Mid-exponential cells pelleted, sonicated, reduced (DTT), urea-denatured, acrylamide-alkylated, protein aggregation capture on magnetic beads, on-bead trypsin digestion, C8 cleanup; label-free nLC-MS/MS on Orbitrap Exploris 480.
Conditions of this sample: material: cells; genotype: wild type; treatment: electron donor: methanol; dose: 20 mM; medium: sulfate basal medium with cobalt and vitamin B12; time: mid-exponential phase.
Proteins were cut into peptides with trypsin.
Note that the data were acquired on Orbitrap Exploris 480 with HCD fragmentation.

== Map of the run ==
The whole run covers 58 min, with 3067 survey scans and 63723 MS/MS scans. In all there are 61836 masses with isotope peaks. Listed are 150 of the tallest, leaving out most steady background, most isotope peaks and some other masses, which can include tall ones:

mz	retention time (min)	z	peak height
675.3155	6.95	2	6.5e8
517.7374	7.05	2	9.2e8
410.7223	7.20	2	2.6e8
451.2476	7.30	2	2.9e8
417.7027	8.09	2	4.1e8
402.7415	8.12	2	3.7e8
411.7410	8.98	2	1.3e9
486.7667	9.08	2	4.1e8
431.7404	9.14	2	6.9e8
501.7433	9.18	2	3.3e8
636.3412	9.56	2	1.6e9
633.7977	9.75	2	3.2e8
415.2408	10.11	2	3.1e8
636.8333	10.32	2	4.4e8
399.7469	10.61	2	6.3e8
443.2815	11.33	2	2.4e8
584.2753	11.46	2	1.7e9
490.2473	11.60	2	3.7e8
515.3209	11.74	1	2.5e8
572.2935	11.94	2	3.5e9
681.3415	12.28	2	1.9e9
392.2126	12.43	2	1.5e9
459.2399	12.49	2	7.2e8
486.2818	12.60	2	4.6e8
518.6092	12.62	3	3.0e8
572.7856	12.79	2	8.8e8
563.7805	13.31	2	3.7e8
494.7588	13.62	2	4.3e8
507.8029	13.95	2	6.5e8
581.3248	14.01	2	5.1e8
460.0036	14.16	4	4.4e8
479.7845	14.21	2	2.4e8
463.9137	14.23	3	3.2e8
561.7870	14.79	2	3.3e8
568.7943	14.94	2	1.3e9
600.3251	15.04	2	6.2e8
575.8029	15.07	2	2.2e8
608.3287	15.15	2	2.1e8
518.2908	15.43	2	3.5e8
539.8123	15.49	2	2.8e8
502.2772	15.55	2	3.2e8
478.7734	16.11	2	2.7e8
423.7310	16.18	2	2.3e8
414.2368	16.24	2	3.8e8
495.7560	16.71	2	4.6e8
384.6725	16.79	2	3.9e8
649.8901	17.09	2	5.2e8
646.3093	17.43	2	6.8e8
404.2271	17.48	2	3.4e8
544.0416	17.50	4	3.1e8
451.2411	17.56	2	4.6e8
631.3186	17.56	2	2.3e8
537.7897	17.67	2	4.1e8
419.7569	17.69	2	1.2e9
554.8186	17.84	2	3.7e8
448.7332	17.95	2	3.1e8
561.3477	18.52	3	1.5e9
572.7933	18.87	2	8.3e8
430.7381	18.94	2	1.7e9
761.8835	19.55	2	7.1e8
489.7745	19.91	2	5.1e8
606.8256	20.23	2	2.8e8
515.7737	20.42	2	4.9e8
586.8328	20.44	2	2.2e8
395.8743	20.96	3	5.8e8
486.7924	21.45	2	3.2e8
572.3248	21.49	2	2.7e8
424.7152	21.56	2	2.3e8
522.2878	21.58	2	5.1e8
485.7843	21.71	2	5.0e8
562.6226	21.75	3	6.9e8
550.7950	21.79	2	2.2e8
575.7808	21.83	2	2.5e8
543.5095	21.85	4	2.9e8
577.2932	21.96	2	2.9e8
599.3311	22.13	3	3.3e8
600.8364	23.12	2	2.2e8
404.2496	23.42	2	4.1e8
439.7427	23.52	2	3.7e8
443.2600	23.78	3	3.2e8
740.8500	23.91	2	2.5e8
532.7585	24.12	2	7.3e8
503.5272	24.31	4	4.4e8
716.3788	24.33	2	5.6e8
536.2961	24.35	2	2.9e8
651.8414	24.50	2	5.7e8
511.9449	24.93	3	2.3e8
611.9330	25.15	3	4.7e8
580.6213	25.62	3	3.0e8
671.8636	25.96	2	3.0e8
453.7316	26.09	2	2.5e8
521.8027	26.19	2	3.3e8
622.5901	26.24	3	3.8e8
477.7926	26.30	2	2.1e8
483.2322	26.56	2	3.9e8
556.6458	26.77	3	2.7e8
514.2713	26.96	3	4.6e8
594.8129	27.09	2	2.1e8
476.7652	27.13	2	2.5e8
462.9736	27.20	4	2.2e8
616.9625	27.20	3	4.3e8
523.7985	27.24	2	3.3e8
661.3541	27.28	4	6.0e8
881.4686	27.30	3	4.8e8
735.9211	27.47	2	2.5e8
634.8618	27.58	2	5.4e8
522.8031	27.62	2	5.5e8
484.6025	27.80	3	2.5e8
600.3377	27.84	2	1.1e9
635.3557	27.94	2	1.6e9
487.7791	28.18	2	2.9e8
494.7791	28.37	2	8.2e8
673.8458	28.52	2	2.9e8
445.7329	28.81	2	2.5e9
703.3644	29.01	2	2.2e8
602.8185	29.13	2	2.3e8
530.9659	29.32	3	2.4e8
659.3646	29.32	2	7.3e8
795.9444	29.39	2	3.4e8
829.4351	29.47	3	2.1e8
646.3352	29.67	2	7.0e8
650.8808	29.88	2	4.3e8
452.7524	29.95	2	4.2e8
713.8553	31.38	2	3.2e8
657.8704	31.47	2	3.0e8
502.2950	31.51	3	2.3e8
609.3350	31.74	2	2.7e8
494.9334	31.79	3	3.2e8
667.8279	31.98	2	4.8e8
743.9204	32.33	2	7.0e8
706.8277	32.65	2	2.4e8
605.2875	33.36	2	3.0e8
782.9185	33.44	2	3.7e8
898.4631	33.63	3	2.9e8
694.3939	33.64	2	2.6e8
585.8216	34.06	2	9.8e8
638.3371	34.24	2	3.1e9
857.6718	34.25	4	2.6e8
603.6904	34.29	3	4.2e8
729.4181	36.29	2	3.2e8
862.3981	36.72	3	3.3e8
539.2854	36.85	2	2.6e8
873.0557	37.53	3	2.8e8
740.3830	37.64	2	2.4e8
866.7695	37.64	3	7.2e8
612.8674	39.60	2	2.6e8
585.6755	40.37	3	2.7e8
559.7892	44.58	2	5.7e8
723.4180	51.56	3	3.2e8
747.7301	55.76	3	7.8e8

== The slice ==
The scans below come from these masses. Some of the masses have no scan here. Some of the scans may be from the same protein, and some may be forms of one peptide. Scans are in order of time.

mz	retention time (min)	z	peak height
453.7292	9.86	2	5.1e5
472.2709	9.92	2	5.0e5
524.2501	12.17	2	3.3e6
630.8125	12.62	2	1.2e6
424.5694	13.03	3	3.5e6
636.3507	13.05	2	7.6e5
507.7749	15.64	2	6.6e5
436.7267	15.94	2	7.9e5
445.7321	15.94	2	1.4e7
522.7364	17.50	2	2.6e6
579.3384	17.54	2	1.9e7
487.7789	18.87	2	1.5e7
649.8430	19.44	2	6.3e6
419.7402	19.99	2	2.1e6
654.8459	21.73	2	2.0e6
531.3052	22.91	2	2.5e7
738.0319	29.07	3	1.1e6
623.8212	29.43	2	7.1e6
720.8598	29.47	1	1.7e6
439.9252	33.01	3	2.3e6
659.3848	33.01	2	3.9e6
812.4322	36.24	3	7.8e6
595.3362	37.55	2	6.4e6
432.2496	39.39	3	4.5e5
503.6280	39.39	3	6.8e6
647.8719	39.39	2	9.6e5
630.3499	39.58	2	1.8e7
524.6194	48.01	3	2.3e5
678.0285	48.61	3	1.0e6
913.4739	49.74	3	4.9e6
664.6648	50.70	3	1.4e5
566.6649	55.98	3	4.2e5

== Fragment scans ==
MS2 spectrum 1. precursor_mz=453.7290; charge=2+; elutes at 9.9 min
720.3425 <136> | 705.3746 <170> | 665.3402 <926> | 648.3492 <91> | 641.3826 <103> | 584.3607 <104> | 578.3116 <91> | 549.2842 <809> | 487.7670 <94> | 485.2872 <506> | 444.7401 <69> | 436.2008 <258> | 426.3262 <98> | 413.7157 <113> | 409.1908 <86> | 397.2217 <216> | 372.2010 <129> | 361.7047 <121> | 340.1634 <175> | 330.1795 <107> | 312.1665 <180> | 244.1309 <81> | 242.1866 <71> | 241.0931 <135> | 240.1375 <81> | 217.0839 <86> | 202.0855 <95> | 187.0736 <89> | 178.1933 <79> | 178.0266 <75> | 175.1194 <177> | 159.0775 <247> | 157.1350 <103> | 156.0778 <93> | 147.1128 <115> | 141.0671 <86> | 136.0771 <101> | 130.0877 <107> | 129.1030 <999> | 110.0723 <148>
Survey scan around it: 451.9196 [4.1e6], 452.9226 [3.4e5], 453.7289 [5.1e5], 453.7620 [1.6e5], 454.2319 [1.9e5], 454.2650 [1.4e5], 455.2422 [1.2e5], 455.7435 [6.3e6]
Candidate peptides:
  GGSGVINM(ox)R | very high
Ions assigned:
y1	175.1194
b3	202.0855
b4-18	241.0931
int(SGV)	244.1309
b5-18	340.1634
y3-64	372.2010
y3	436.2008
y4-64	485.2872
y4	549.2842
y5	648.3492
y6	705.3746

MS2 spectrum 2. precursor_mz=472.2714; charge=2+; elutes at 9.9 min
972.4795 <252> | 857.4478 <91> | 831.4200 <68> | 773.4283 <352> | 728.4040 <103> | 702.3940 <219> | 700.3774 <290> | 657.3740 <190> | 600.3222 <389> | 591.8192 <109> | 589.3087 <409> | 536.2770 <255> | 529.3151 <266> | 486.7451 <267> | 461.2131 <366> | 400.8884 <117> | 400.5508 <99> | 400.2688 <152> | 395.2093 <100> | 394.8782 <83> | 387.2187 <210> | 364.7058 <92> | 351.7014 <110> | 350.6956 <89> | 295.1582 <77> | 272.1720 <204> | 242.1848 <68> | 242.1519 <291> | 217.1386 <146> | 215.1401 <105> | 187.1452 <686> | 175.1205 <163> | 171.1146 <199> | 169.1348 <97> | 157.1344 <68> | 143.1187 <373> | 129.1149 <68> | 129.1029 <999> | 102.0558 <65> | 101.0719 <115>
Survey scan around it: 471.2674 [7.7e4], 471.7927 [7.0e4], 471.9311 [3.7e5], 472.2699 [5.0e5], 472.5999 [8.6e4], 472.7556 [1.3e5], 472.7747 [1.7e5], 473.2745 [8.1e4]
Candidate peptides:
  GIALKGNDR | very high
Ions assigned:
immonium R	129.1149
a2	143.1187
b2	171.1146
y1	175.1205
b3	242.1519
y5(2+)	295.1582
y6(2+)	351.7014
y7(2+)	387.2187
y4	461.2131
y5	589.3087
y6	702.3940
y7	773.4283

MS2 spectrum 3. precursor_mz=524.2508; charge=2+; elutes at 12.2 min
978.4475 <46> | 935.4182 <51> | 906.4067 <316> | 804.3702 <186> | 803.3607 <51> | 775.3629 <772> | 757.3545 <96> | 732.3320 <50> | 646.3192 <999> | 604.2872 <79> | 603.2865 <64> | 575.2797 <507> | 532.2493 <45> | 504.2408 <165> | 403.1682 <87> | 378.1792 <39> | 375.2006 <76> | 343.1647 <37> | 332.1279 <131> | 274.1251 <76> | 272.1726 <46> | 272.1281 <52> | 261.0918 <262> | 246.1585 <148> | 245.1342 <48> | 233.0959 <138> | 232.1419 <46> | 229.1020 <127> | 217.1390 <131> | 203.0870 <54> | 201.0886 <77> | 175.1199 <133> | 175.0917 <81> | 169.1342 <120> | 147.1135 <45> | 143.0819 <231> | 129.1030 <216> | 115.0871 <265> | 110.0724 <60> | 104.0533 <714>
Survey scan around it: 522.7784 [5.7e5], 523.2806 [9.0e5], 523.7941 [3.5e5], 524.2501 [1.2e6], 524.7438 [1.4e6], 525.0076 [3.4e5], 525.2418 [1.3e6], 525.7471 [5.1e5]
Candidate peptides:
  LMAEAAGGDGR | very high
Ions assigned:
immonium M	104.0533
y1	175.1199
a2	217.1390
y2	232.1419
b2	245.1342
y6	532.2493
y7	603.2865
y8	732.3320
y9	803.3607
Another precursor seems to contribute: AAMEAAEEAR/2 at m/z 524.74, with b2 143.0819, y2 246.1585, b3 274.1251, y3 375.2006, b4 403.1682, y4 504.2408, y5 575.2797, y6 646.3192, y7 775.3629, y8 906.4067

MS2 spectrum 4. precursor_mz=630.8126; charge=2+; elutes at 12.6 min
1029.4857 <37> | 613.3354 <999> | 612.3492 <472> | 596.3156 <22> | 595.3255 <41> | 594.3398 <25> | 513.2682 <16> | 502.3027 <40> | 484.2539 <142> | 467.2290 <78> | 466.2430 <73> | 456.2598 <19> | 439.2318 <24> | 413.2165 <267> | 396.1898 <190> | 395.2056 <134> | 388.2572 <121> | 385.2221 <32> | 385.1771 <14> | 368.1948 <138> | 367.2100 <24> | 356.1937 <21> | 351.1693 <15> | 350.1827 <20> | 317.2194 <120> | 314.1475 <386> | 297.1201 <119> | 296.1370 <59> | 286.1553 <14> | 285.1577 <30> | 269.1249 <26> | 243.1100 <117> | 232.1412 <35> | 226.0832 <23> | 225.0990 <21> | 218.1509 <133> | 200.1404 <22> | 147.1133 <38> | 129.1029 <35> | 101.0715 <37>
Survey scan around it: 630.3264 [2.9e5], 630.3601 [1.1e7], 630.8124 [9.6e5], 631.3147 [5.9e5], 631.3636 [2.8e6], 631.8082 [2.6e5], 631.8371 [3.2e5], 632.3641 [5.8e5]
Candidate peptides:
  GRLMAEAAGGDGR | low
Ions assigned:
y2	232.1412
b11	1029.4857

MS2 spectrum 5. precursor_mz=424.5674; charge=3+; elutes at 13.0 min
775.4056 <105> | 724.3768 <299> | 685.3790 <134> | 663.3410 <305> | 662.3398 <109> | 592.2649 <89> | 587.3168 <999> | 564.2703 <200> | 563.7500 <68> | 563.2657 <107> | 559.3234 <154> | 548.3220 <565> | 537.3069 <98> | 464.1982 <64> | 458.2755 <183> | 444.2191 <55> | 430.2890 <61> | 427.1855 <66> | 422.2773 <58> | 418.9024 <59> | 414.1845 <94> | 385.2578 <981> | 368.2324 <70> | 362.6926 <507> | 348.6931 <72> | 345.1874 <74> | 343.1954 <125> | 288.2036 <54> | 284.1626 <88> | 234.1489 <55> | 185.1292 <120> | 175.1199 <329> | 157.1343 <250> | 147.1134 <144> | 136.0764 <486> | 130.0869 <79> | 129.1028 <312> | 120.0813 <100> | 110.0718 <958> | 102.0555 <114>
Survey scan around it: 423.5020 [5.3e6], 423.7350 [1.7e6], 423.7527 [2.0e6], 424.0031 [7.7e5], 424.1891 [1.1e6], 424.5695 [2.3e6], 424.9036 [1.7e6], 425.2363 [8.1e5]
Candidate peptides:
  RTSIEHYPIR | very high
Ions assigned:
immonium E	102.0555
immonium H	110.0718
immonium Y	136.0764
y1	175.1199
y2	288.2036
y5(2+)	343.1954
b3	345.1874
b6(2+)	362.6926
y3-17	368.2324
y3	385.2578
b7(2+)	444.2191
b4	458.2755
y4	548.3220
a5	559.3234
b5	587.3168
y5	685.3790
b6	724.3768

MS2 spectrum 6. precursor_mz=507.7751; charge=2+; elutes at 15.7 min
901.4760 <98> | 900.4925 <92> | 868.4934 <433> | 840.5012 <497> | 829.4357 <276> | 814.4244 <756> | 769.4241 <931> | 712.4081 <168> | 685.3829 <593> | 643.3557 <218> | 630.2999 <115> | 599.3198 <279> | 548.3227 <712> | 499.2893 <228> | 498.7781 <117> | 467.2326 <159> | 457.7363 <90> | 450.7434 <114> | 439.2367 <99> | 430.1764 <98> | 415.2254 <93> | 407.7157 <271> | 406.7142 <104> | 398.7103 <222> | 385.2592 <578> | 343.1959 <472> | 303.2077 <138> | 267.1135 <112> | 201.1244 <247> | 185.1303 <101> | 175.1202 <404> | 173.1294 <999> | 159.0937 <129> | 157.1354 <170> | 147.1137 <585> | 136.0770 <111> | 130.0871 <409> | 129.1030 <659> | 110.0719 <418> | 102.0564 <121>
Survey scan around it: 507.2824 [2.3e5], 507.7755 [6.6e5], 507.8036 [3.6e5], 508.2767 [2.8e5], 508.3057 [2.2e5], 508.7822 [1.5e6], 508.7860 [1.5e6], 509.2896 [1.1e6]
Compared with scan 5, this peptide measures about 257.14 Da lighter. The peaks in common include scan 5's y1, y3, y4, y5 and y5(2+). Moved by the same mass: scan 5's b4 to 201.1244 (b2 here), b6 to 467.2326 (b4 here).
Candidate peptides:
  SIEHYPIR | very high
Ions assigned:
immonium E	102.0564
immonium H	110.0719
immonium Y	136.0770
a2	173.1294
y1	175.1202
b2	201.1244
y5(2+)	343.1959
y3	385.2592
y6-18(2+)	398.7103
y6(2+)	407.7157
int(EHY)	430.1764
a4	439.2367
b4	467.2326
prec-18(2+)	498.7781
y4	548.3227
b5	630.2999
y5	685.3829
y6	814.4244

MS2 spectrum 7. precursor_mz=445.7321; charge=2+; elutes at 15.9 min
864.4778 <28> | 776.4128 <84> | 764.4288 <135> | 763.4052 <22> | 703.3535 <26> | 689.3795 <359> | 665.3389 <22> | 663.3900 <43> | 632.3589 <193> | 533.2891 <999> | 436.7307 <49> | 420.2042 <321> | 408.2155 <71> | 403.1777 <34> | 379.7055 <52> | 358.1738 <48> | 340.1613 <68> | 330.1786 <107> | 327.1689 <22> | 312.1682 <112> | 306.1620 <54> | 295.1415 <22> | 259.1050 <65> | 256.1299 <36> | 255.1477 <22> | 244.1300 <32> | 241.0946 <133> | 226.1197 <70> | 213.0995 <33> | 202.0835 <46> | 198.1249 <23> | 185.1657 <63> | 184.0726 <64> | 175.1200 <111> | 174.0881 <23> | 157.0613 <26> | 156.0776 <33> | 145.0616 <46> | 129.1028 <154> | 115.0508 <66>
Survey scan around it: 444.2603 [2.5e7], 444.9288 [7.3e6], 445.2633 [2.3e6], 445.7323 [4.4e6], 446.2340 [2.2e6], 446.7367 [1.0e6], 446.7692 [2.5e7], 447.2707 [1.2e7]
Against scan 1, this peptide measures about 15.99 Da lighter. Recurring here: scan 1's b3 and y1. Shifted by that mass: that scan's y3 to 420.2042, y4 to 533.2891, y5 to 632.3589, y6 to 689.3795.
Candidate peptides:
  GGSGVINMR | very high
Ions assigned:
b2	115.0508
int(GS)	145.0616
a3	174.0881
y1	175.1200
b3-18	184.0726
b3	202.0835
int(SGV-18)	226.1197
b4-18	241.0946
int(SGV)	244.1300
b4	259.1050
y2	306.1620
a5	330.1786
b5-18	340.1613
b5	358.1738
y7-18(2+)	379.7055
y3-17	403.1777
y8-18(2+)	408.2155
y3	420.2042
prec-18(2+)	436.7307
y4	533.2891
y5	632.3589
y6	689.3795
y7	776.4128

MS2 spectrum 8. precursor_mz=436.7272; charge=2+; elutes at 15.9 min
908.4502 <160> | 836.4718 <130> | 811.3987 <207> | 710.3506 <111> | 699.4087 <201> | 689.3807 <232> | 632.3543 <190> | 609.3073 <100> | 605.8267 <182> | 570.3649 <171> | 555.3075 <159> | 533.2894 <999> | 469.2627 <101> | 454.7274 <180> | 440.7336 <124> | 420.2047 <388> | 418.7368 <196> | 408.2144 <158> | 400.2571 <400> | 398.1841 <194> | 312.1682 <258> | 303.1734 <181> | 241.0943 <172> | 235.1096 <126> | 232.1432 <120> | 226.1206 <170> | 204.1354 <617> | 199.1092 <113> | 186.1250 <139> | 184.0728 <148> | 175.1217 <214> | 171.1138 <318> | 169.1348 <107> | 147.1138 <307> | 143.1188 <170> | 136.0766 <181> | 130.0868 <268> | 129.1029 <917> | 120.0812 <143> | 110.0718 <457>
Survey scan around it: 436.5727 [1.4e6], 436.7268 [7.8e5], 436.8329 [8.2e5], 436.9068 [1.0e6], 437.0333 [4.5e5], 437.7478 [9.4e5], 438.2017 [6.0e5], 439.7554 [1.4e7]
Relative to scan 7, the neutral mass is about 18.01 Da lighter. Recurring here: scan 7's y1, y3, y4, y5 and y6. Shifted by that mass: that scan's b3 to 184.0728, b4 to 241.0943.
Candidate peptides:
  GGS(-h2o)GVINMR | high
Ions assigned:
y1	175.1217
b3	184.0728
int(S(-h2o)GV)	226.1206
b4	241.0943
y8(2+)	408.2144
y3	420.2047
y4	533.2894
y5	632.3543
y6	689.3807

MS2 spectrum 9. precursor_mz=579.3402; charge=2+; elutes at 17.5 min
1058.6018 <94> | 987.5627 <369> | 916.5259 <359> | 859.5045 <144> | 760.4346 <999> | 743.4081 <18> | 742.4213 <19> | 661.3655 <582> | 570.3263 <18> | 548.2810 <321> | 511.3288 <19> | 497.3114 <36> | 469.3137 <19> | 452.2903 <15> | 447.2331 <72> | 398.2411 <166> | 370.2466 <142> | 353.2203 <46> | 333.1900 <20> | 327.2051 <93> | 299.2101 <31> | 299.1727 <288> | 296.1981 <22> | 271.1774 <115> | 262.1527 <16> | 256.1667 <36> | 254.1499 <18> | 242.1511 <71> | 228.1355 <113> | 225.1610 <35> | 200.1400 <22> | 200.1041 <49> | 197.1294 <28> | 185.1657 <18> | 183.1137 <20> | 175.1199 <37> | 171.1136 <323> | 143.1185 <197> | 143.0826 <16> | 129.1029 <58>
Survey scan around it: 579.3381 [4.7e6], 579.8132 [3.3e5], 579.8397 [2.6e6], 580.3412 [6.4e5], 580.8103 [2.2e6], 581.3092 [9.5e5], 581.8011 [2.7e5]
Candidate peptides:
  VAAGVVITNASR | very high
Ions assigned:
int(AA)	143.0826
a2	143.1185
b2	171.1136
y1	175.1199
int(AAG)	200.1041
int(AGV)	228.1355
b3	242.1511
int(GVV)	256.1667
y2	262.1527
a4	271.1774
b4	299.1727
int(AGVV)	327.2051
y3	333.1900
a5	370.2466
b5	398.2411
y4	447.2331
a6	469.3137
b6	497.3114
y5	548.2810
y6	661.3655
y7-18	742.4213
y7-17	743.4081
y7	760.4346
y8	859.5045
y9	916.5259
y10	987.5627
y11	1058.6018

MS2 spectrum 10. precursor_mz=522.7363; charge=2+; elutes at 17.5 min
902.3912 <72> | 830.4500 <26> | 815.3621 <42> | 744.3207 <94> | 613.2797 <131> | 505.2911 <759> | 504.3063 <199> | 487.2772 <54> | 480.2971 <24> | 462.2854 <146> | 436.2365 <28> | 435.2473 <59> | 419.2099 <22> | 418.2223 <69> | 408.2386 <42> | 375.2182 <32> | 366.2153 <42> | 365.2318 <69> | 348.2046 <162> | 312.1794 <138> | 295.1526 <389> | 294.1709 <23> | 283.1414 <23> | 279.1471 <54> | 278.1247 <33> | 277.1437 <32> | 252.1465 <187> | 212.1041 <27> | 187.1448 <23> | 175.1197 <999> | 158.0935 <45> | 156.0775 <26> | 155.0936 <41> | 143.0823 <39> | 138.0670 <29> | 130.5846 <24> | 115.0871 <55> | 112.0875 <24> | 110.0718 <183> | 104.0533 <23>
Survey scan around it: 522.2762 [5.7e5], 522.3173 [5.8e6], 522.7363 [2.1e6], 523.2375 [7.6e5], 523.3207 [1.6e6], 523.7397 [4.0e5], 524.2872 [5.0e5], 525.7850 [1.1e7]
Candidate peptides:
  AASAMGMSYR | very high
Ions assigned:
immonium M	104.0533
immonium R-17	112.0875
a2	115.0871
b2	143.0823
y1-17	158.0935
y1	175.1197
b3-18	212.1041
b4-18	283.1414
y5	613.2797
y6	744.3207
y7	815.3621
y8	902.3912

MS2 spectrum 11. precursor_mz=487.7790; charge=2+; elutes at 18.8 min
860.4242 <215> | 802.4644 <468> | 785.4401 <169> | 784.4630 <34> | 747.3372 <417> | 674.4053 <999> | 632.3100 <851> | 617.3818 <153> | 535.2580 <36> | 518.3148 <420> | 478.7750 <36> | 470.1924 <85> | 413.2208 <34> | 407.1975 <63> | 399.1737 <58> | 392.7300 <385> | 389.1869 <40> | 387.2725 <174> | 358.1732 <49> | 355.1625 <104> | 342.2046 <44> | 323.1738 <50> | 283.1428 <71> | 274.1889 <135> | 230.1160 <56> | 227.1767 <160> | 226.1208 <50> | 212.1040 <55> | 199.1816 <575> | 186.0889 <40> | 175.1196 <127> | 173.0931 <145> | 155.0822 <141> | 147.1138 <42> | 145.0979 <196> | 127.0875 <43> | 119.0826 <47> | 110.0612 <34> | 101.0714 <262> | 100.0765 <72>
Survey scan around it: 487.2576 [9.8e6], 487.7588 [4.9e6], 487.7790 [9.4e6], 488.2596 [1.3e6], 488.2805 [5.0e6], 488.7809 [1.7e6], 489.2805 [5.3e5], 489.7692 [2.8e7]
Candidate peptides:
  ATQGVMLVR | very high
Ions assigned:
immonium Q	101.0714
a2	145.0979
b2-18	155.0822
b2	173.0931
y1	175.1196
int(QG)	186.0889
int(TQ-18)	212.1040
int(TQ)	230.1160
y2	274.1889
b3-18	283.1428
b4	358.1732
y3	387.2725
prec-18(2+)	478.7750
y4	518.3148
y5	617.3818
y6	674.4053
y7-17	785.4401
y7	802.4644

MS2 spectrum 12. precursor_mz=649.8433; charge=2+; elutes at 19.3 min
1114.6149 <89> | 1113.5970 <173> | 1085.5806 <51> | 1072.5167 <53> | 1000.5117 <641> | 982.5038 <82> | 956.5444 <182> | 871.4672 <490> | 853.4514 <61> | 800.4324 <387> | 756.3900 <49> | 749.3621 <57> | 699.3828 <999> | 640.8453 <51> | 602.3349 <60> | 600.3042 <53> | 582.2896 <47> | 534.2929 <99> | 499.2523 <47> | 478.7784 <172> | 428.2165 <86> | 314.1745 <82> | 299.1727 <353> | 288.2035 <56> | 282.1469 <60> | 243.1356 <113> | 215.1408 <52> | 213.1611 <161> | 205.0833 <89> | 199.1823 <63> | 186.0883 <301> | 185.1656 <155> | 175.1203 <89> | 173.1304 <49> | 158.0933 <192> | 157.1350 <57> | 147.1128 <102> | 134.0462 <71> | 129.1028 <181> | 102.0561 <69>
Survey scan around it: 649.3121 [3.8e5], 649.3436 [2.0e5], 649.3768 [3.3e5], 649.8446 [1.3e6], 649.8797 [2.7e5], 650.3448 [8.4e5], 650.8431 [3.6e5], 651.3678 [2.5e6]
Candidate peptides:
  NALEATPAGGEIR | very high
Ions assigned:
immonium E	102.0561
a2	158.0933
y1	175.1203
b2	186.0883
int(LE-28)	215.1408
int(LE)	243.1356
b3-17	282.1469
y2	288.2035
b3	299.1727
int(ALE)	314.1745
b4	428.2165
b5	499.2523
b6-18	582.2896
b6	600.3042
y6	602.3349
y7	699.3828
y8	800.4324
y9-18	853.4514
y9	871.4672
y10-18	982.5038
y10	1000.5117
y11	1113.5970

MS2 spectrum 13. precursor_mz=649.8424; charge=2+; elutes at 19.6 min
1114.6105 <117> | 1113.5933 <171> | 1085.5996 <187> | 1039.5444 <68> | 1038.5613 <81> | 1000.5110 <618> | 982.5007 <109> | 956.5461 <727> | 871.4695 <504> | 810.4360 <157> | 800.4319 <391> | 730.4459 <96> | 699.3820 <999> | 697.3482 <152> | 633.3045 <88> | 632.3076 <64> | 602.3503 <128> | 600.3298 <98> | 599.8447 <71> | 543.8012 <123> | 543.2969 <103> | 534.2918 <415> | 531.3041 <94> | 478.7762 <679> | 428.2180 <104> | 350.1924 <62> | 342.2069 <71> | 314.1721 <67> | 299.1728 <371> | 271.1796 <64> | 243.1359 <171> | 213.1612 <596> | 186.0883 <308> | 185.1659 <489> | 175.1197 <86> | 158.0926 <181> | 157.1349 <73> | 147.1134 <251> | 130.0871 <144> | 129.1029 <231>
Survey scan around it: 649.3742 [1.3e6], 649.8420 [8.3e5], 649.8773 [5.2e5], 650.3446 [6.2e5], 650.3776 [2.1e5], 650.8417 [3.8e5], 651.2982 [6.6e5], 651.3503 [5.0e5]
Same precursor as scan 12 and at about the same time. Recurring here: that scan's b3, b4, y1, y7, y8, y9, y10 and y11.
Candidate peptides:
  NALEATPAGGEIR | very high
Ions assigned:
a2	158.0926
y1	175.1197
b2	186.0883
int(LE)	243.1359
a3	271.1796
b3	299.1728
int(ALE)	314.1721
y7(2+)	350.1924
b4	428.2180
b7	697.3482
y7	699.3820
y8	800.4319
y9	871.4695
y10-18	982.5007
y10	1000.5110
y11	1113.5933

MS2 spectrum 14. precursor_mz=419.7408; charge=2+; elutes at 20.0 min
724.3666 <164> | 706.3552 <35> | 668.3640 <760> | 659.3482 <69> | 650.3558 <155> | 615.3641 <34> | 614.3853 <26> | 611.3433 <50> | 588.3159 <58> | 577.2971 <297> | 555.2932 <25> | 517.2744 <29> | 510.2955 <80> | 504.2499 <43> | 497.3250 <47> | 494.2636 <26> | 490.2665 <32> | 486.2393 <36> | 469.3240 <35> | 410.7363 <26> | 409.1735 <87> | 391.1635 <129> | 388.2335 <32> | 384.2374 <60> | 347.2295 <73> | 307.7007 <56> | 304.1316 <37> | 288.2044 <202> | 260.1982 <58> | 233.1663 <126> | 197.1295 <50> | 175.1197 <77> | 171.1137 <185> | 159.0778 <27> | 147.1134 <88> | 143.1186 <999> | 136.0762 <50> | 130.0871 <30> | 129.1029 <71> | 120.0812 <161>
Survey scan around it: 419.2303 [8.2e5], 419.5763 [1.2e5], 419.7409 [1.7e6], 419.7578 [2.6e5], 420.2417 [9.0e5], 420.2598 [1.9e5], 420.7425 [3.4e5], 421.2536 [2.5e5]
Candidate peptides:
  GLGTYSIK | very high
Ions assigned:
y1-18	129.1029
y1-17	130.0871
immonium Y	136.0762
a2	143.1186
y1	147.1134
int(GT)	159.0778
b2	171.1137
y2	260.1982
y3	347.2295
int(GTYS)	409.1735
prec-18(2+)	410.7363
y4	510.2955
y5	611.3433
y6-18	650.3558
y6	668.3640
Another precursor seems to contribute: RLNITAADNLR/3 at m/z 419.58, with y1 175.1197, y2 288.2044, b3 384.2374, b4 497.3250, y4 517.2744, y5 588.3159, y6 659.3482

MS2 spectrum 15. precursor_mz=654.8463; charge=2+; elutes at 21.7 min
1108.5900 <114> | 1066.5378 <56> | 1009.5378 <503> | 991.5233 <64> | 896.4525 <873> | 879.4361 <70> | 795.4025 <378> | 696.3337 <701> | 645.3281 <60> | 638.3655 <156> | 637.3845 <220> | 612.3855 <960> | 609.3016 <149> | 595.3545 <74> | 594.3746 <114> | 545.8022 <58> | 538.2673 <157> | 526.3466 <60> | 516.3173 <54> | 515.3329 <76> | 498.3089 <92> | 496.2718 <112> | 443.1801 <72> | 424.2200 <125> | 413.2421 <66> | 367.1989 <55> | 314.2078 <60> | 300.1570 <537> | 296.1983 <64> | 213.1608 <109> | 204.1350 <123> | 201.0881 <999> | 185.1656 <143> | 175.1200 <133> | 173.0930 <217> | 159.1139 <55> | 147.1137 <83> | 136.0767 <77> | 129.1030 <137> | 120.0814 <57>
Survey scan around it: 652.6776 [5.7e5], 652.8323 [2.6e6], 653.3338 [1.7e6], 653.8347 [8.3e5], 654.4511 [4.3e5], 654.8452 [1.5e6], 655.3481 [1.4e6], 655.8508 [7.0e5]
Candidate peptides:
  AEVLTVSANGYGK | very high
Ions assigned:
y1-18	129.1030
immonium Y	136.0767
y1	147.1137
a2	173.0930
int(VL-28)	185.1656
b2	201.0881
y2	204.1350
int(VL)	213.1608
int(VLT-18)	296.1983
b3	300.1570
int(VLT)	314.2078
y3	367.1989
b4	413.2421
y4	424.2200
y5	538.2673
y11-18(2+)	545.8022
y6	609.3016
y7	696.3337
y8	795.4025
y9	896.4525
y10-18	991.5233
y10	1009.5378

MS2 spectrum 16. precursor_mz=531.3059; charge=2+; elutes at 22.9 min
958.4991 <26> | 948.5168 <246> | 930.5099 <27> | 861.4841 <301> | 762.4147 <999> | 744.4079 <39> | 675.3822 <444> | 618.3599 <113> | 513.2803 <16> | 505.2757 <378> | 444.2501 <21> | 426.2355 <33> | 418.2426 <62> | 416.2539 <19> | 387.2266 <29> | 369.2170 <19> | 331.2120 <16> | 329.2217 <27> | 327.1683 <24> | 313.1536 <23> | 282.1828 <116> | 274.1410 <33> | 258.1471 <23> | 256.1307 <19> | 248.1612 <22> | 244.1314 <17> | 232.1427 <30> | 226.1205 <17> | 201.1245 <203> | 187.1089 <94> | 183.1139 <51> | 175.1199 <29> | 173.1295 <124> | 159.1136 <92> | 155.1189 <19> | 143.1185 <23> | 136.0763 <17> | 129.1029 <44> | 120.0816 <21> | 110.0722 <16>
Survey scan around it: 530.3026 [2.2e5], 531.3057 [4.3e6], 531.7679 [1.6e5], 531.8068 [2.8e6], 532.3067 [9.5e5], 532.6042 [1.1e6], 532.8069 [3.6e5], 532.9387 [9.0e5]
Candidate peptides:
  LSVSGISSVGR | very high
Ions assigned:
int(SV-28)	159.1136
a2	173.1295
y1	175.1199
b2-18	183.1139
int(SV)	187.1089
b2	201.1245
int(VSG-18)	226.1205
y2	232.1427
int(VSG)	244.1314
int(SVS-18)	256.1307
int(SGI)	258.1471
int(SVS)	274.1410
b3-18	282.1828
y3	331.2120
b4-18	369.2170
b4	387.2266
a5	416.2539
y4	418.2426
b5-18	426.2355
b5	444.2501
y5	505.2757
y6	618.3599
y7	675.3822
y8-18	744.4079
y8	762.4147
y9	861.4841
y10-18	930.5099
y10	948.5168

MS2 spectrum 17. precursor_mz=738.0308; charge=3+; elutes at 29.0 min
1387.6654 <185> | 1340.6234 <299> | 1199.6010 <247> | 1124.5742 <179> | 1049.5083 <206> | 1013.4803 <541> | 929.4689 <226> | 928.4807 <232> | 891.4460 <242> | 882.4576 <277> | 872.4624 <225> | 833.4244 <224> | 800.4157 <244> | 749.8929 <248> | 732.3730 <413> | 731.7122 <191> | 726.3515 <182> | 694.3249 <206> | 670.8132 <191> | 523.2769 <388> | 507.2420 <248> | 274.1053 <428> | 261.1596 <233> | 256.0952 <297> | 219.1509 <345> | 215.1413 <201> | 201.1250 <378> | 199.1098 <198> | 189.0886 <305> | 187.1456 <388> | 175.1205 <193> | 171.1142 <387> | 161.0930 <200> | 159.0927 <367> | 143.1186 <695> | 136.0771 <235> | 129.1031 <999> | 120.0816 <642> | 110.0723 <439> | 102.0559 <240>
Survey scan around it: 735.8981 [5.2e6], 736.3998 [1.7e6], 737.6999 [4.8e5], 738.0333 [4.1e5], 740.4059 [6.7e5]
Candidate peptides:
  AKELFPWPTEPYNEEHPK | low
Ions assigned:
immonium E	102.0559
immonium H	110.0723
immonium F	120.0816
y1-18	129.1031
immonium Y	136.0771
immonium W	159.0927
y8(2+)	507.2420
y11(2+)	670.8132
b7	872.4624
y8	1013.4803
b10	1199.6010
y11	1340.6234

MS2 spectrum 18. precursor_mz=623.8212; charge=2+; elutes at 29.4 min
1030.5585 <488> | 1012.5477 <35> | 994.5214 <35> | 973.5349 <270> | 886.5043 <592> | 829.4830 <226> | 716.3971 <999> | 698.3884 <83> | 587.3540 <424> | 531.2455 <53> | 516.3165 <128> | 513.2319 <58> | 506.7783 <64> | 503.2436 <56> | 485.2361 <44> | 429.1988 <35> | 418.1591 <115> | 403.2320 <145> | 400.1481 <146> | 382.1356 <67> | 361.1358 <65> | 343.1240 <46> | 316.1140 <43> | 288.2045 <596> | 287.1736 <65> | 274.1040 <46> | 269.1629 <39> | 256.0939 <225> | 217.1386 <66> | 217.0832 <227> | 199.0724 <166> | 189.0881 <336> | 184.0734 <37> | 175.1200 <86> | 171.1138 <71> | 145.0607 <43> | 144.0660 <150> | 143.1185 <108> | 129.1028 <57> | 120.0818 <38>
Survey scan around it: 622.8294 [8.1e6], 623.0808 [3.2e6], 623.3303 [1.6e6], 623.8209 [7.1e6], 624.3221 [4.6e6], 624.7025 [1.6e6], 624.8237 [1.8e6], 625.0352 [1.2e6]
Candidate peptides:
  DTGSGIEALDLR | very high
Ions assigned:
int(GI-28)	143.1185
int(GS)	145.0607
int(GI)	171.1138
y1	175.1200
a2	189.0881
b2-18	199.0724
b2	217.0832
b3-18	256.0939
b3	274.1040
y2	288.2045
b4-18	343.1240
b4	361.1358
b5-18	400.1481
y3	403.2320
b5	418.1591
int(EALD)	429.1988
y10-18(2+)	506.7783
b6-18	513.2319
y4	516.3165
b6	531.2455
y5	587.3540
y6-18	698.3884
y6	716.3971
y7	829.4830
y8	886.5043
y9	973.5349
y10-18	1012.5477
y10	1030.5585

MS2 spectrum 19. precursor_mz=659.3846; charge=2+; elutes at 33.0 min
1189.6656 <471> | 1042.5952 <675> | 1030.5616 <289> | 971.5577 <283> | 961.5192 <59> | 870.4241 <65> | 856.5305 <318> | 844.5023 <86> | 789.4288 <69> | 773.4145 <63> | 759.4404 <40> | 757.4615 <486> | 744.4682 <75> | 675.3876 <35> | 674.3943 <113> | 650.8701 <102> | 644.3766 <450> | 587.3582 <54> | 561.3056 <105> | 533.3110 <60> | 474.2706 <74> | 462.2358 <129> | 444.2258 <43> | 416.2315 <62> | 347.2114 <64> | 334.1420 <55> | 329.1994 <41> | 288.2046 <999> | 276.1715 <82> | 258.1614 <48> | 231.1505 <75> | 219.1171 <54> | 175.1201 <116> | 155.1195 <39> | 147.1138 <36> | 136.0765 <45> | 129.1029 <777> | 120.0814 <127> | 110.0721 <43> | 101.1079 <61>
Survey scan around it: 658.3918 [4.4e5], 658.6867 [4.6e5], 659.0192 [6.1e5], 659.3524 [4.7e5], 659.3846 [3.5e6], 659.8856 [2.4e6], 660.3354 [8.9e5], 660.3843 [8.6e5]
Candidate peptides:
  KFADVLGIADIR | very high
Ions assigned:
a1	101.1079
immonium F	120.0814
y1	175.1201
b2-18	258.1614
b2	276.1715
y2	288.2046
b3-18	329.1994
int(FAD)	334.1420
b3	347.2114
b4-18	444.2258
b4	462.2358
y4	474.2706
a5	533.3110
b5	561.3056
y5	587.3582
y6	644.3766
prec-17(2+)	650.8701
b6	674.3943
y7	757.4615
b8	844.5023
y8	856.5305
y9	971.5577
b10	1030.5616
y10	1042.5952
y11	1189.6656

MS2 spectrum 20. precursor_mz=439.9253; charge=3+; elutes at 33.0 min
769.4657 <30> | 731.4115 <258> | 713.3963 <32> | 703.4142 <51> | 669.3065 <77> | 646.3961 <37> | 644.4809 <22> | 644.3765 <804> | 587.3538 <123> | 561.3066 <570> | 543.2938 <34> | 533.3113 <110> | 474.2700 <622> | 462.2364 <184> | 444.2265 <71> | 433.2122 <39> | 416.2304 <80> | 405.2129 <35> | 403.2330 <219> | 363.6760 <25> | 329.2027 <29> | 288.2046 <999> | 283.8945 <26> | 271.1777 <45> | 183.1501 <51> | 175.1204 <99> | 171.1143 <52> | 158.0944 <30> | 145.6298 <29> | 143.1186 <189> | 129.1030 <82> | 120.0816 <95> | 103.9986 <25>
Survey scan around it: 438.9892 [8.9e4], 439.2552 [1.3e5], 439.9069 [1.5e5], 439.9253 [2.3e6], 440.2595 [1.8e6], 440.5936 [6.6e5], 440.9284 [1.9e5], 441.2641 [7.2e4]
The same neutral mass as scan 19, in a different charge state and at about the same time. The peaks in common include that scan's b4, b5, y1, y2, y4, y5 and y6.
Candidate peptides:
  KFADVLGIADIR | very high
Ions assigned:
immonium F	120.0816
int(LG-28)	143.1186
y1-17	158.0944
int(LG)	171.1143
y1	175.1204
y2-17	271.1777
y2	288.2046
b3-18	329.2027
y3	403.2330
int(FADV)	433.2122
b4-18	444.2265
b4	462.2364
y4	474.2700
a5	533.3113
b5-18	543.2938
b5	561.3066
y5	587.3538
y6	644.3765
a7	703.4142
b7-18	713.3963
b7	731.4115

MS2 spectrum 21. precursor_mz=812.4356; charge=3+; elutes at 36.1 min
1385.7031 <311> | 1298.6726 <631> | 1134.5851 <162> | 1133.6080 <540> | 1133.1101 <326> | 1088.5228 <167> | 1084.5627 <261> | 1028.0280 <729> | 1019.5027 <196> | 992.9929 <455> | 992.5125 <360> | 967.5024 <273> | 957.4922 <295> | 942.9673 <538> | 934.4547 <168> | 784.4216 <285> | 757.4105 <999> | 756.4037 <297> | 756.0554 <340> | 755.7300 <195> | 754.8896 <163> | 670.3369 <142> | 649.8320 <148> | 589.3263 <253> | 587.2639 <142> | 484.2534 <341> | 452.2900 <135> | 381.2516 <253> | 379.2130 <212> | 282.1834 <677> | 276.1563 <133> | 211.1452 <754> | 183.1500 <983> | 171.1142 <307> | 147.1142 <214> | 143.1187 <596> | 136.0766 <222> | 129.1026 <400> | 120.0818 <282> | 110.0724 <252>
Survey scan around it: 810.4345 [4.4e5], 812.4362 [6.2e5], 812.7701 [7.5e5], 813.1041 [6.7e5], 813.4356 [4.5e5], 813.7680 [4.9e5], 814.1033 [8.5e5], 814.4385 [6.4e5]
Candidate peptides:
  AVPLAVSGAFHSPLMAEPAAELEK | very high
Ions assigned:
immonium H	110.0724
immonium F	120.0818
y1-18	129.1026
a2	143.1187
y1	147.1142
b2	171.1142
int(PL-28)	183.1500
int(PL)	211.1452
y2	276.1563
int(PLA)	282.1834
y7(2+)	379.2130
b4	381.2516
b5	452.2900
y5	589.3263
y12(2+)	649.8320
y22(3+)	755.7300
y7	757.4105
y18-17(2+)	934.4547
y18(2+)	942.9673
y9	957.4922
y19(2+)	992.5125
y20-17(2+)	1019.5027
y20(2+)	1028.0280
y21(2+)	1084.5627
y10	1088.5228
y12	1298.6726
y13	1385.7031

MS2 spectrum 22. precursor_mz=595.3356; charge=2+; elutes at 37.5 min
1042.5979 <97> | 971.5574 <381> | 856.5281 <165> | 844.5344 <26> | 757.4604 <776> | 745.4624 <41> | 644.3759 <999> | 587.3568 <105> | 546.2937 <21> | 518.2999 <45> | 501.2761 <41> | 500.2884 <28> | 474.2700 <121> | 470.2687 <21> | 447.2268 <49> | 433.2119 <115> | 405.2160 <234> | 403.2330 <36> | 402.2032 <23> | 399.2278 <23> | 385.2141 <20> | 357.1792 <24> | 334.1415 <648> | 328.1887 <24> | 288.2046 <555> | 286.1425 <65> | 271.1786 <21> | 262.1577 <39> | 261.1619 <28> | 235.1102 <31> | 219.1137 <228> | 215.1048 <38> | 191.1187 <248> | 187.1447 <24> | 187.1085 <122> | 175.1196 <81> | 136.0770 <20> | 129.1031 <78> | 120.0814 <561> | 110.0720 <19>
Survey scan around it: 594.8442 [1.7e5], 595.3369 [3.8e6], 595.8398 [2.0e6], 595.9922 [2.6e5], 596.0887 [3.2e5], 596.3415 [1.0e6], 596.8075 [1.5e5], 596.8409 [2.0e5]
Compared with scan 20, this peptide measures about 128.10 Da lighter. Shared peaks include scan 20's y1, y2, y3, y4, y5 and y6. Moved by the same mass: that scan's b4 to 334.1415 (b3 here), b5 to 433.2119 (b4 here).
Candidate peptides:
  FADVLGIADIR | very high
Ions assigned:
immonium F	120.0814
y1	175.1196
int(DV-28)	187.1085
a2	191.1187
int(DV)	215.1048
b2	219.1137
y2-17	271.1786
int(ADV)	286.1425
y2	288.2046
int(DVL)	328.1887
b3	334.1415
int(GIAD)	357.1792
int(ADVL)	399.2278
y3	403.2330
a4	405.2160
b4	433.2119
y4	474.2700
a5	518.2999
b5	546.2937
y5	587.3568
y6	644.3759
y7	757.4604
y8	856.5281
y9	971.5574
y10	1042.5979

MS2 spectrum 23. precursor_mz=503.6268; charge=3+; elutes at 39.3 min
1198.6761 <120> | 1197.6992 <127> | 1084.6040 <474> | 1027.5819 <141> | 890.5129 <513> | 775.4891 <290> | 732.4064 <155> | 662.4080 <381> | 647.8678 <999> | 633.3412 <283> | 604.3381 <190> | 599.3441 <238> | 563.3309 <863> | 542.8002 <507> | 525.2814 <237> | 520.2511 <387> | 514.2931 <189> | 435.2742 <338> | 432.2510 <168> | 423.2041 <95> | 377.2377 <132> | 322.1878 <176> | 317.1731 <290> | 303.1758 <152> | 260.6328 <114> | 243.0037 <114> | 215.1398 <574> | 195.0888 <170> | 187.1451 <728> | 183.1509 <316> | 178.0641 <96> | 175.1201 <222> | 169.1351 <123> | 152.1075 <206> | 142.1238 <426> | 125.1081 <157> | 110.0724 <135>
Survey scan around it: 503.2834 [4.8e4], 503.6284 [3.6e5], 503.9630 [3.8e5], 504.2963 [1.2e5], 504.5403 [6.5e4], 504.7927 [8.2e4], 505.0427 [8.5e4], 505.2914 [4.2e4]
Candidate peptides:
  LTPLGHDLVQLFR | very high
Ions assigned:
immonium H	110.0724
y1	175.1201
a2	187.1451
int(GH)	195.0888
b2	215.1398
y2	322.1878
int(LGHD)	423.2041
y11(3+)	432.2510
y3	435.2742
y8(2+)	514.2931
int(PLGHD)	520.2511
y9(2+)	542.8002
y4	563.3309
y10(2+)	599.3441
int(PLGHDL)	633.3412
y11(2+)	647.8678
y5	662.4080
y6	775.4891
y7	890.5129
y8	1027.5819
y9	1084.6040
y10	1197.6992

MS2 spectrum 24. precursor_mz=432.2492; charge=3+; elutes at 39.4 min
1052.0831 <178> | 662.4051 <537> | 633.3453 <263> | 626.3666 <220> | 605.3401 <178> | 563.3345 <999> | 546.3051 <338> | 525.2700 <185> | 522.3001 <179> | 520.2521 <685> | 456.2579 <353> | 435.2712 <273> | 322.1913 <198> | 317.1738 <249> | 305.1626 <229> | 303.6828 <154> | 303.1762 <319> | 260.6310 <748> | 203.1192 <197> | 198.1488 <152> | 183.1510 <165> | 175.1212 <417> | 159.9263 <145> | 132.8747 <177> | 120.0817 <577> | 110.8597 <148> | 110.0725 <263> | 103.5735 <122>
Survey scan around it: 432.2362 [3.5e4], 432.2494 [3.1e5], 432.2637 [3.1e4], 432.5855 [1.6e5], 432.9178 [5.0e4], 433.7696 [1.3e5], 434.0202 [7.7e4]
Compared with scan 23, the neutral mass is about 214.13 Da lighter. The two peak together, so the shorter may have broken off the longer in the ion source. Recurring here: that scan's y1, y2, y3, y4 and y5.
Candidate peptides:
  PLGHDLVQLFR | very high
Ions assigned:
immonium H	110.0725
immonium F	120.0817
y1	175.1212
a2	183.1510
b4(2+)	203.1192
b5(2+)	260.6310
y2-17	305.1626
b6(2+)	317.1738
y2	322.1913
y3	435.2712
b5	520.2521
y4-17	546.3051
y4	563.3345
b6	633.3453
y5	662.4051

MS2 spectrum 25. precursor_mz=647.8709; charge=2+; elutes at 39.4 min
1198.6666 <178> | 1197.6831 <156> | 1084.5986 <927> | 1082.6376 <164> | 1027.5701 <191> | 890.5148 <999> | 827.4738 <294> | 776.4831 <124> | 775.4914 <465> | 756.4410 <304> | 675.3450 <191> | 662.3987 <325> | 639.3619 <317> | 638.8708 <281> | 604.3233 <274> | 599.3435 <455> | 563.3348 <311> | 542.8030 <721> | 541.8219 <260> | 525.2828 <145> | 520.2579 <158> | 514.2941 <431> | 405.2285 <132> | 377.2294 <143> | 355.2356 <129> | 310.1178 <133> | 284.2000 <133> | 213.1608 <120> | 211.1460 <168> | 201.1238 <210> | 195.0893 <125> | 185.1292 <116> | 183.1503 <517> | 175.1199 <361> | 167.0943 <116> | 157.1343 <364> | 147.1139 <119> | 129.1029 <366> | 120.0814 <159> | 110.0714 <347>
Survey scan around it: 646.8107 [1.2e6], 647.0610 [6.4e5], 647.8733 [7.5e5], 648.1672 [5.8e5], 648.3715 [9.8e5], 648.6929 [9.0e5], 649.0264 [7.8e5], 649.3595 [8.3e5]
Same neutral mass as scan 24, at another charge and at about the same time. The peaks in common include that scan's b5, y1, y4 and y5.
Candidate peptides:
  PLGHDLVQLFR | very high
Ions assigned:
immonium H	110.0714
immonium F	120.0814
int(GH-28)	167.0943
y1	175.1199
a2	183.1503
int(GH)	195.0893
b2	211.1460
int(LV)	213.1608
int(GHD)	310.1178
a4	377.2294
b4	405.2285
y8(2+)	514.2941
b5	520.2579
y9(2+)	542.8030
y4	563.3348
y10(2+)	599.3435
prec-18(2+)	638.8708
prec-17(2+)	639.3619
y5	662.3987
y6	775.4914
y7	890.5148
y8	1027.5701
y9	1084.5986
y10	1197.6831

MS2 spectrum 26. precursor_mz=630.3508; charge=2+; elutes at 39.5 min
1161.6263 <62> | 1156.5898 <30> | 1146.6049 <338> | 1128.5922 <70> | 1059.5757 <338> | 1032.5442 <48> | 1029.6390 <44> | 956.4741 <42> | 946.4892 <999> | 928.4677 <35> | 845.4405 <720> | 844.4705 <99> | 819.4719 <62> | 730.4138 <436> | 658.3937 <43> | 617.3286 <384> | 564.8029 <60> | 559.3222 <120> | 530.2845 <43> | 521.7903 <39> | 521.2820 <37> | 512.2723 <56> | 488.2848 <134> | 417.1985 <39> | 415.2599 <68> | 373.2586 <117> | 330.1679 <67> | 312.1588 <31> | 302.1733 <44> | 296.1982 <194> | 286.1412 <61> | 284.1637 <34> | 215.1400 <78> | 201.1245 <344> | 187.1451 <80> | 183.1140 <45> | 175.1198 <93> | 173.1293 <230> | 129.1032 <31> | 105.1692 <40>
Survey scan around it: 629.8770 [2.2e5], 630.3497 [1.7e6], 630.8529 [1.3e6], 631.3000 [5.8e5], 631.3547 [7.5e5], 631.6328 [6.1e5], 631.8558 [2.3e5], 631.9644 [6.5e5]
Candidate peptides:
  LSLTDIEDVVR | very high
Ions assigned:
a2	173.1293
y1	175.1198
b2-18	183.1140
int(LT-28)	187.1451
b2	201.1245
int(LT)	215.1400
int(SLT-18)	284.1637
b3-18	296.1982
int(SLT)	302.1733
int(LTD-18)	312.1588
int(LTD)	330.1679
y3	373.2586
b4	415.2599
int(SLTD)	417.1985
y4	488.2848
b5-18	512.2723
y9-18(2+)	521.2820
b5	530.2845
y10-18(2+)	564.8029
y5	617.3286
y6	730.4138
y7	845.4405
y8	946.4892
y9	1059.5757
y10-18	1128.5922
y10	1146.6049

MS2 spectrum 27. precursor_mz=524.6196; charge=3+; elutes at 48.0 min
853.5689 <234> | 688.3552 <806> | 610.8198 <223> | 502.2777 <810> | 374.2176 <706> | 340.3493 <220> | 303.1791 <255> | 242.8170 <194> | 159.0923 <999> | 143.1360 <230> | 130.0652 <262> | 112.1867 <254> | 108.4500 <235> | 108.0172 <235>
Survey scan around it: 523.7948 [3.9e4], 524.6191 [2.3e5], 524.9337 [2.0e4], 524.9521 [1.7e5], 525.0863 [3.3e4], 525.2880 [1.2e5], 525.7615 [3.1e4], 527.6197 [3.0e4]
Candidate peptides:
  WIDTLAALWQAGAR | high
Ions assigned:
immonium W	159.0923
y3	303.1791
y4	374.2176
y5	502.2777
y6	688.3552

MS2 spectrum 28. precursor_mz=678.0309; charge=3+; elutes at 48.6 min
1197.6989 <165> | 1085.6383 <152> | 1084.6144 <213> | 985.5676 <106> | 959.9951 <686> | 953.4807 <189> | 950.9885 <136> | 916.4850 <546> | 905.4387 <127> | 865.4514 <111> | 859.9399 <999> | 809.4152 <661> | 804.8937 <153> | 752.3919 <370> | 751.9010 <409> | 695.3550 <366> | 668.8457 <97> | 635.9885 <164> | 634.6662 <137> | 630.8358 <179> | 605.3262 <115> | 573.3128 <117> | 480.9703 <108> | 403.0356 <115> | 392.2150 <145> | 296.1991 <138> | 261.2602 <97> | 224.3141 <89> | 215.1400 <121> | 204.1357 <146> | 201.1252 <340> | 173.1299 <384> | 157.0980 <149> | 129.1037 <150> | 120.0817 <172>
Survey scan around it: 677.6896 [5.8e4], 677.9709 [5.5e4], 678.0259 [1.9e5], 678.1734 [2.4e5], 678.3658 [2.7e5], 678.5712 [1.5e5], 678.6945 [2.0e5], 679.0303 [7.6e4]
Candidate peptides:
  LSLTDIEDVVRQAAESTGK | very high
Ions assigned:
y1-18	129.1037
a2	173.1299
b2	201.1252
y2	204.1357
int(LT)	215.1400
b3-18	296.1991
y4	392.2150
y12(2+)	630.8358
y13(2+)	695.3550
y14(2+)	751.9010
y15(2+)	809.4152
y16(2+)	859.9399
y17(2+)	916.4850
y18-18(2+)	950.9885
y18(2+)	959.9951

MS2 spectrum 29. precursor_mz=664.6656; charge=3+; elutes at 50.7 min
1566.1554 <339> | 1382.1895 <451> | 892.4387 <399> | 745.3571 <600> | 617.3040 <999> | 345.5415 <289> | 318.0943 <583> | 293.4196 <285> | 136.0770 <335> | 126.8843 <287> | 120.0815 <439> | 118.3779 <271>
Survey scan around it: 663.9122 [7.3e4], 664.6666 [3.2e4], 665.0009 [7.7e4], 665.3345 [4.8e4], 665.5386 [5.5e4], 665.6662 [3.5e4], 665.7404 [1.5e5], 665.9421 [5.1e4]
Candidate peptides:
  SDDILDVVAATFQGGEQAR | low
Ions assigned:
immonium F	120.0815
b3	318.0943
y6	617.3040
y7	745.3571
y8	892.4387

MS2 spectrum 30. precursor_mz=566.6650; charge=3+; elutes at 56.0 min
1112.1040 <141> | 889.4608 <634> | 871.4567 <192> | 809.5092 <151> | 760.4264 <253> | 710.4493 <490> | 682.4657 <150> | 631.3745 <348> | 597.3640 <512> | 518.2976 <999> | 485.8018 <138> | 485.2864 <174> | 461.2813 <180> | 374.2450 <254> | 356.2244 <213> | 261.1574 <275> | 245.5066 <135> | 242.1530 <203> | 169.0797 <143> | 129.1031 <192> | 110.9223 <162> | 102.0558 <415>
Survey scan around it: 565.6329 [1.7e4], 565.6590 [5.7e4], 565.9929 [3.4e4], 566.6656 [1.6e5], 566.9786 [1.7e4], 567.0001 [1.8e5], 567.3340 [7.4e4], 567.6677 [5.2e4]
Candidate peptides:
  IQLLELVEELGSLNK | very high
Ions assigned:
immonium E	102.0558
y1-18	129.1031
b2	242.1530
y2	261.1574
y3	374.2450
y4	461.2813
y5	518.2976
b5	597.3640
y6	631.3745
b6	710.4493
y7	760.4264
b7	809.5092
y8-18	871.4567
y8	889.4608

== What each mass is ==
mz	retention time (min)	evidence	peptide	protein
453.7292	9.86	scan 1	GGSGVINM(ox)R	gyrA
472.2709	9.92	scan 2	GIALKGNDR	gyrA
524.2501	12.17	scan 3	LMAEAAGGDGR	Malonyl CoA-acyl carrier protein transacylase (A0A4P6I1T6)
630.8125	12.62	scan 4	GRLMAEAAGGDGR (uncertain)	Malonyl CoA-acyl carrier protein transacylase (A0A4P6I1T6), if the peptide is right
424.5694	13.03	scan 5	RTSIEHYPIR	gyrA
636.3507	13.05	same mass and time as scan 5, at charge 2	RTSIEHYPIR	gyrA
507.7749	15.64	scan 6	SIEHYPIR	gyrA
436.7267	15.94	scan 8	GGS(-h2o)GVINMR	gyrA
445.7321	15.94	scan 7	GGSGVINMR	gyrA
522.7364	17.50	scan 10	AASAMGMSYR	ModE family transcriptional regulator (A0A4P6HJE9)
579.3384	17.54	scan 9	VAAGVVITNASR	gyrA
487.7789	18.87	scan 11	ATQGVMLVR	gyrA
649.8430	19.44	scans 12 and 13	NALEATPAGGEIR	Sensor histidine kinase (A0A4P6HH90)
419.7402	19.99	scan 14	GLGTYSIK	Sensor histidine kinase (A0A4P6HH90)
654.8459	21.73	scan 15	AEVLTVSANGYGK	gyrA
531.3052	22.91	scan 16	LSVSGISSVGR	gyrA
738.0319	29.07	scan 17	AKELFPWPTEPYNEEHPK (uncertain)	ModE family transcriptional regulator (A0A4P6HJE9), if the peptide is right
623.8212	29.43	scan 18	DTGSGIEALDLR	Sensor histidine kinase (A0A4P6HH90)
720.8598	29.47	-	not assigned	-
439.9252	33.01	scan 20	KFADVLGIADIR	Sensor histidine kinase (A0A4P6HH90)
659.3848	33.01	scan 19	KFADVLGIADIR	Sensor histidine kinase (A0A4P6HH90)
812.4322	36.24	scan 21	AVPLAVSGAFHSPLMAEPAAELEK	Malonyl CoA-acyl carrier protein transacylase (A0A4P6I1T6)
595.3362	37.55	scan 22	FADVLGIADIR	Sensor histidine kinase (A0A4P6HH90)
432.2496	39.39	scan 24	PLGHDLVQLFR	ModE family transcriptional regulator (A0A4P6HJE9)
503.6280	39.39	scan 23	LTPLGHDLVQLFR	ModE family transcriptional regulator (A0A4P6HJE9)
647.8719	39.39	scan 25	PLGHDLVQLFR	ModE family transcriptional regulator (A0A4P6HJE9)
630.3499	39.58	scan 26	LSLTDIEDVVR	Malonyl CoA-acyl carrier protein transacylase (A0A4P6I1T6)
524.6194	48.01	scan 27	WIDTLAALWQAGAR	Malonyl CoA-acyl carrier protein transacylase (A0A4P6I1T6)
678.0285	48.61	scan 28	LSLTDIEDVVRQAAESTGK	Malonyl CoA-acyl carrier protein transacylase (A0A4P6I1T6)
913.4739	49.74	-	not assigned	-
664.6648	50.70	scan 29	SDDILDVVAATFQGGEQAR (uncertain)	Sensor histidine kinase (A0A4P6HH90), if the peptide is right
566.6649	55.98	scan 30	IQLLELVEELGSLNK	ModE family transcriptional regulator (A0A4P6HJE9)

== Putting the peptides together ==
- Scans 1, 2, 5, 6, 7, 8, 9, 11, 15 and 16: 8 peptides of DNA gyrase subunit A (gyrA, A0A4P6HF42, Solidesulfovibrio carbinolicus). These scans cover residues 682-725, 728-736 and 768-787 of its 813 residues.
- Scans 3, 21, 26, 27 and 28: 5 peptides of Malonyl CoA-acyl carrier protein transacylase (C3Y92_11225, A0A4P6I1T6, Solidesulfovibrio carbinolicus). These scans cover residues 123-133, 140-158, 194-217 and 261-274 of its 316 residues. Scan 4 may belong here too.
- Scans 10, 23, 24, 25 and 30: 4 peptides of ModE family transcriptional regulator (C3Y92_01160, A0A4P6HJE9, Solidesulfovibrio carbinolicus). These scans cover residues 27-51 and 80-92 of its 128 residues. Scan 17 may belong here too.
- Scans 12, 13, 14, 18, 19, 20 and 22: 5 peptides of Sensor histidine kinase (C3Y92_04185, A0A4P6HH90, Solidesulfovibrio carbinolicus). These scans cover residues 59-70, 126-137, 288-300 and 341-348 of its 384 residues. Scan 29 may belong here too.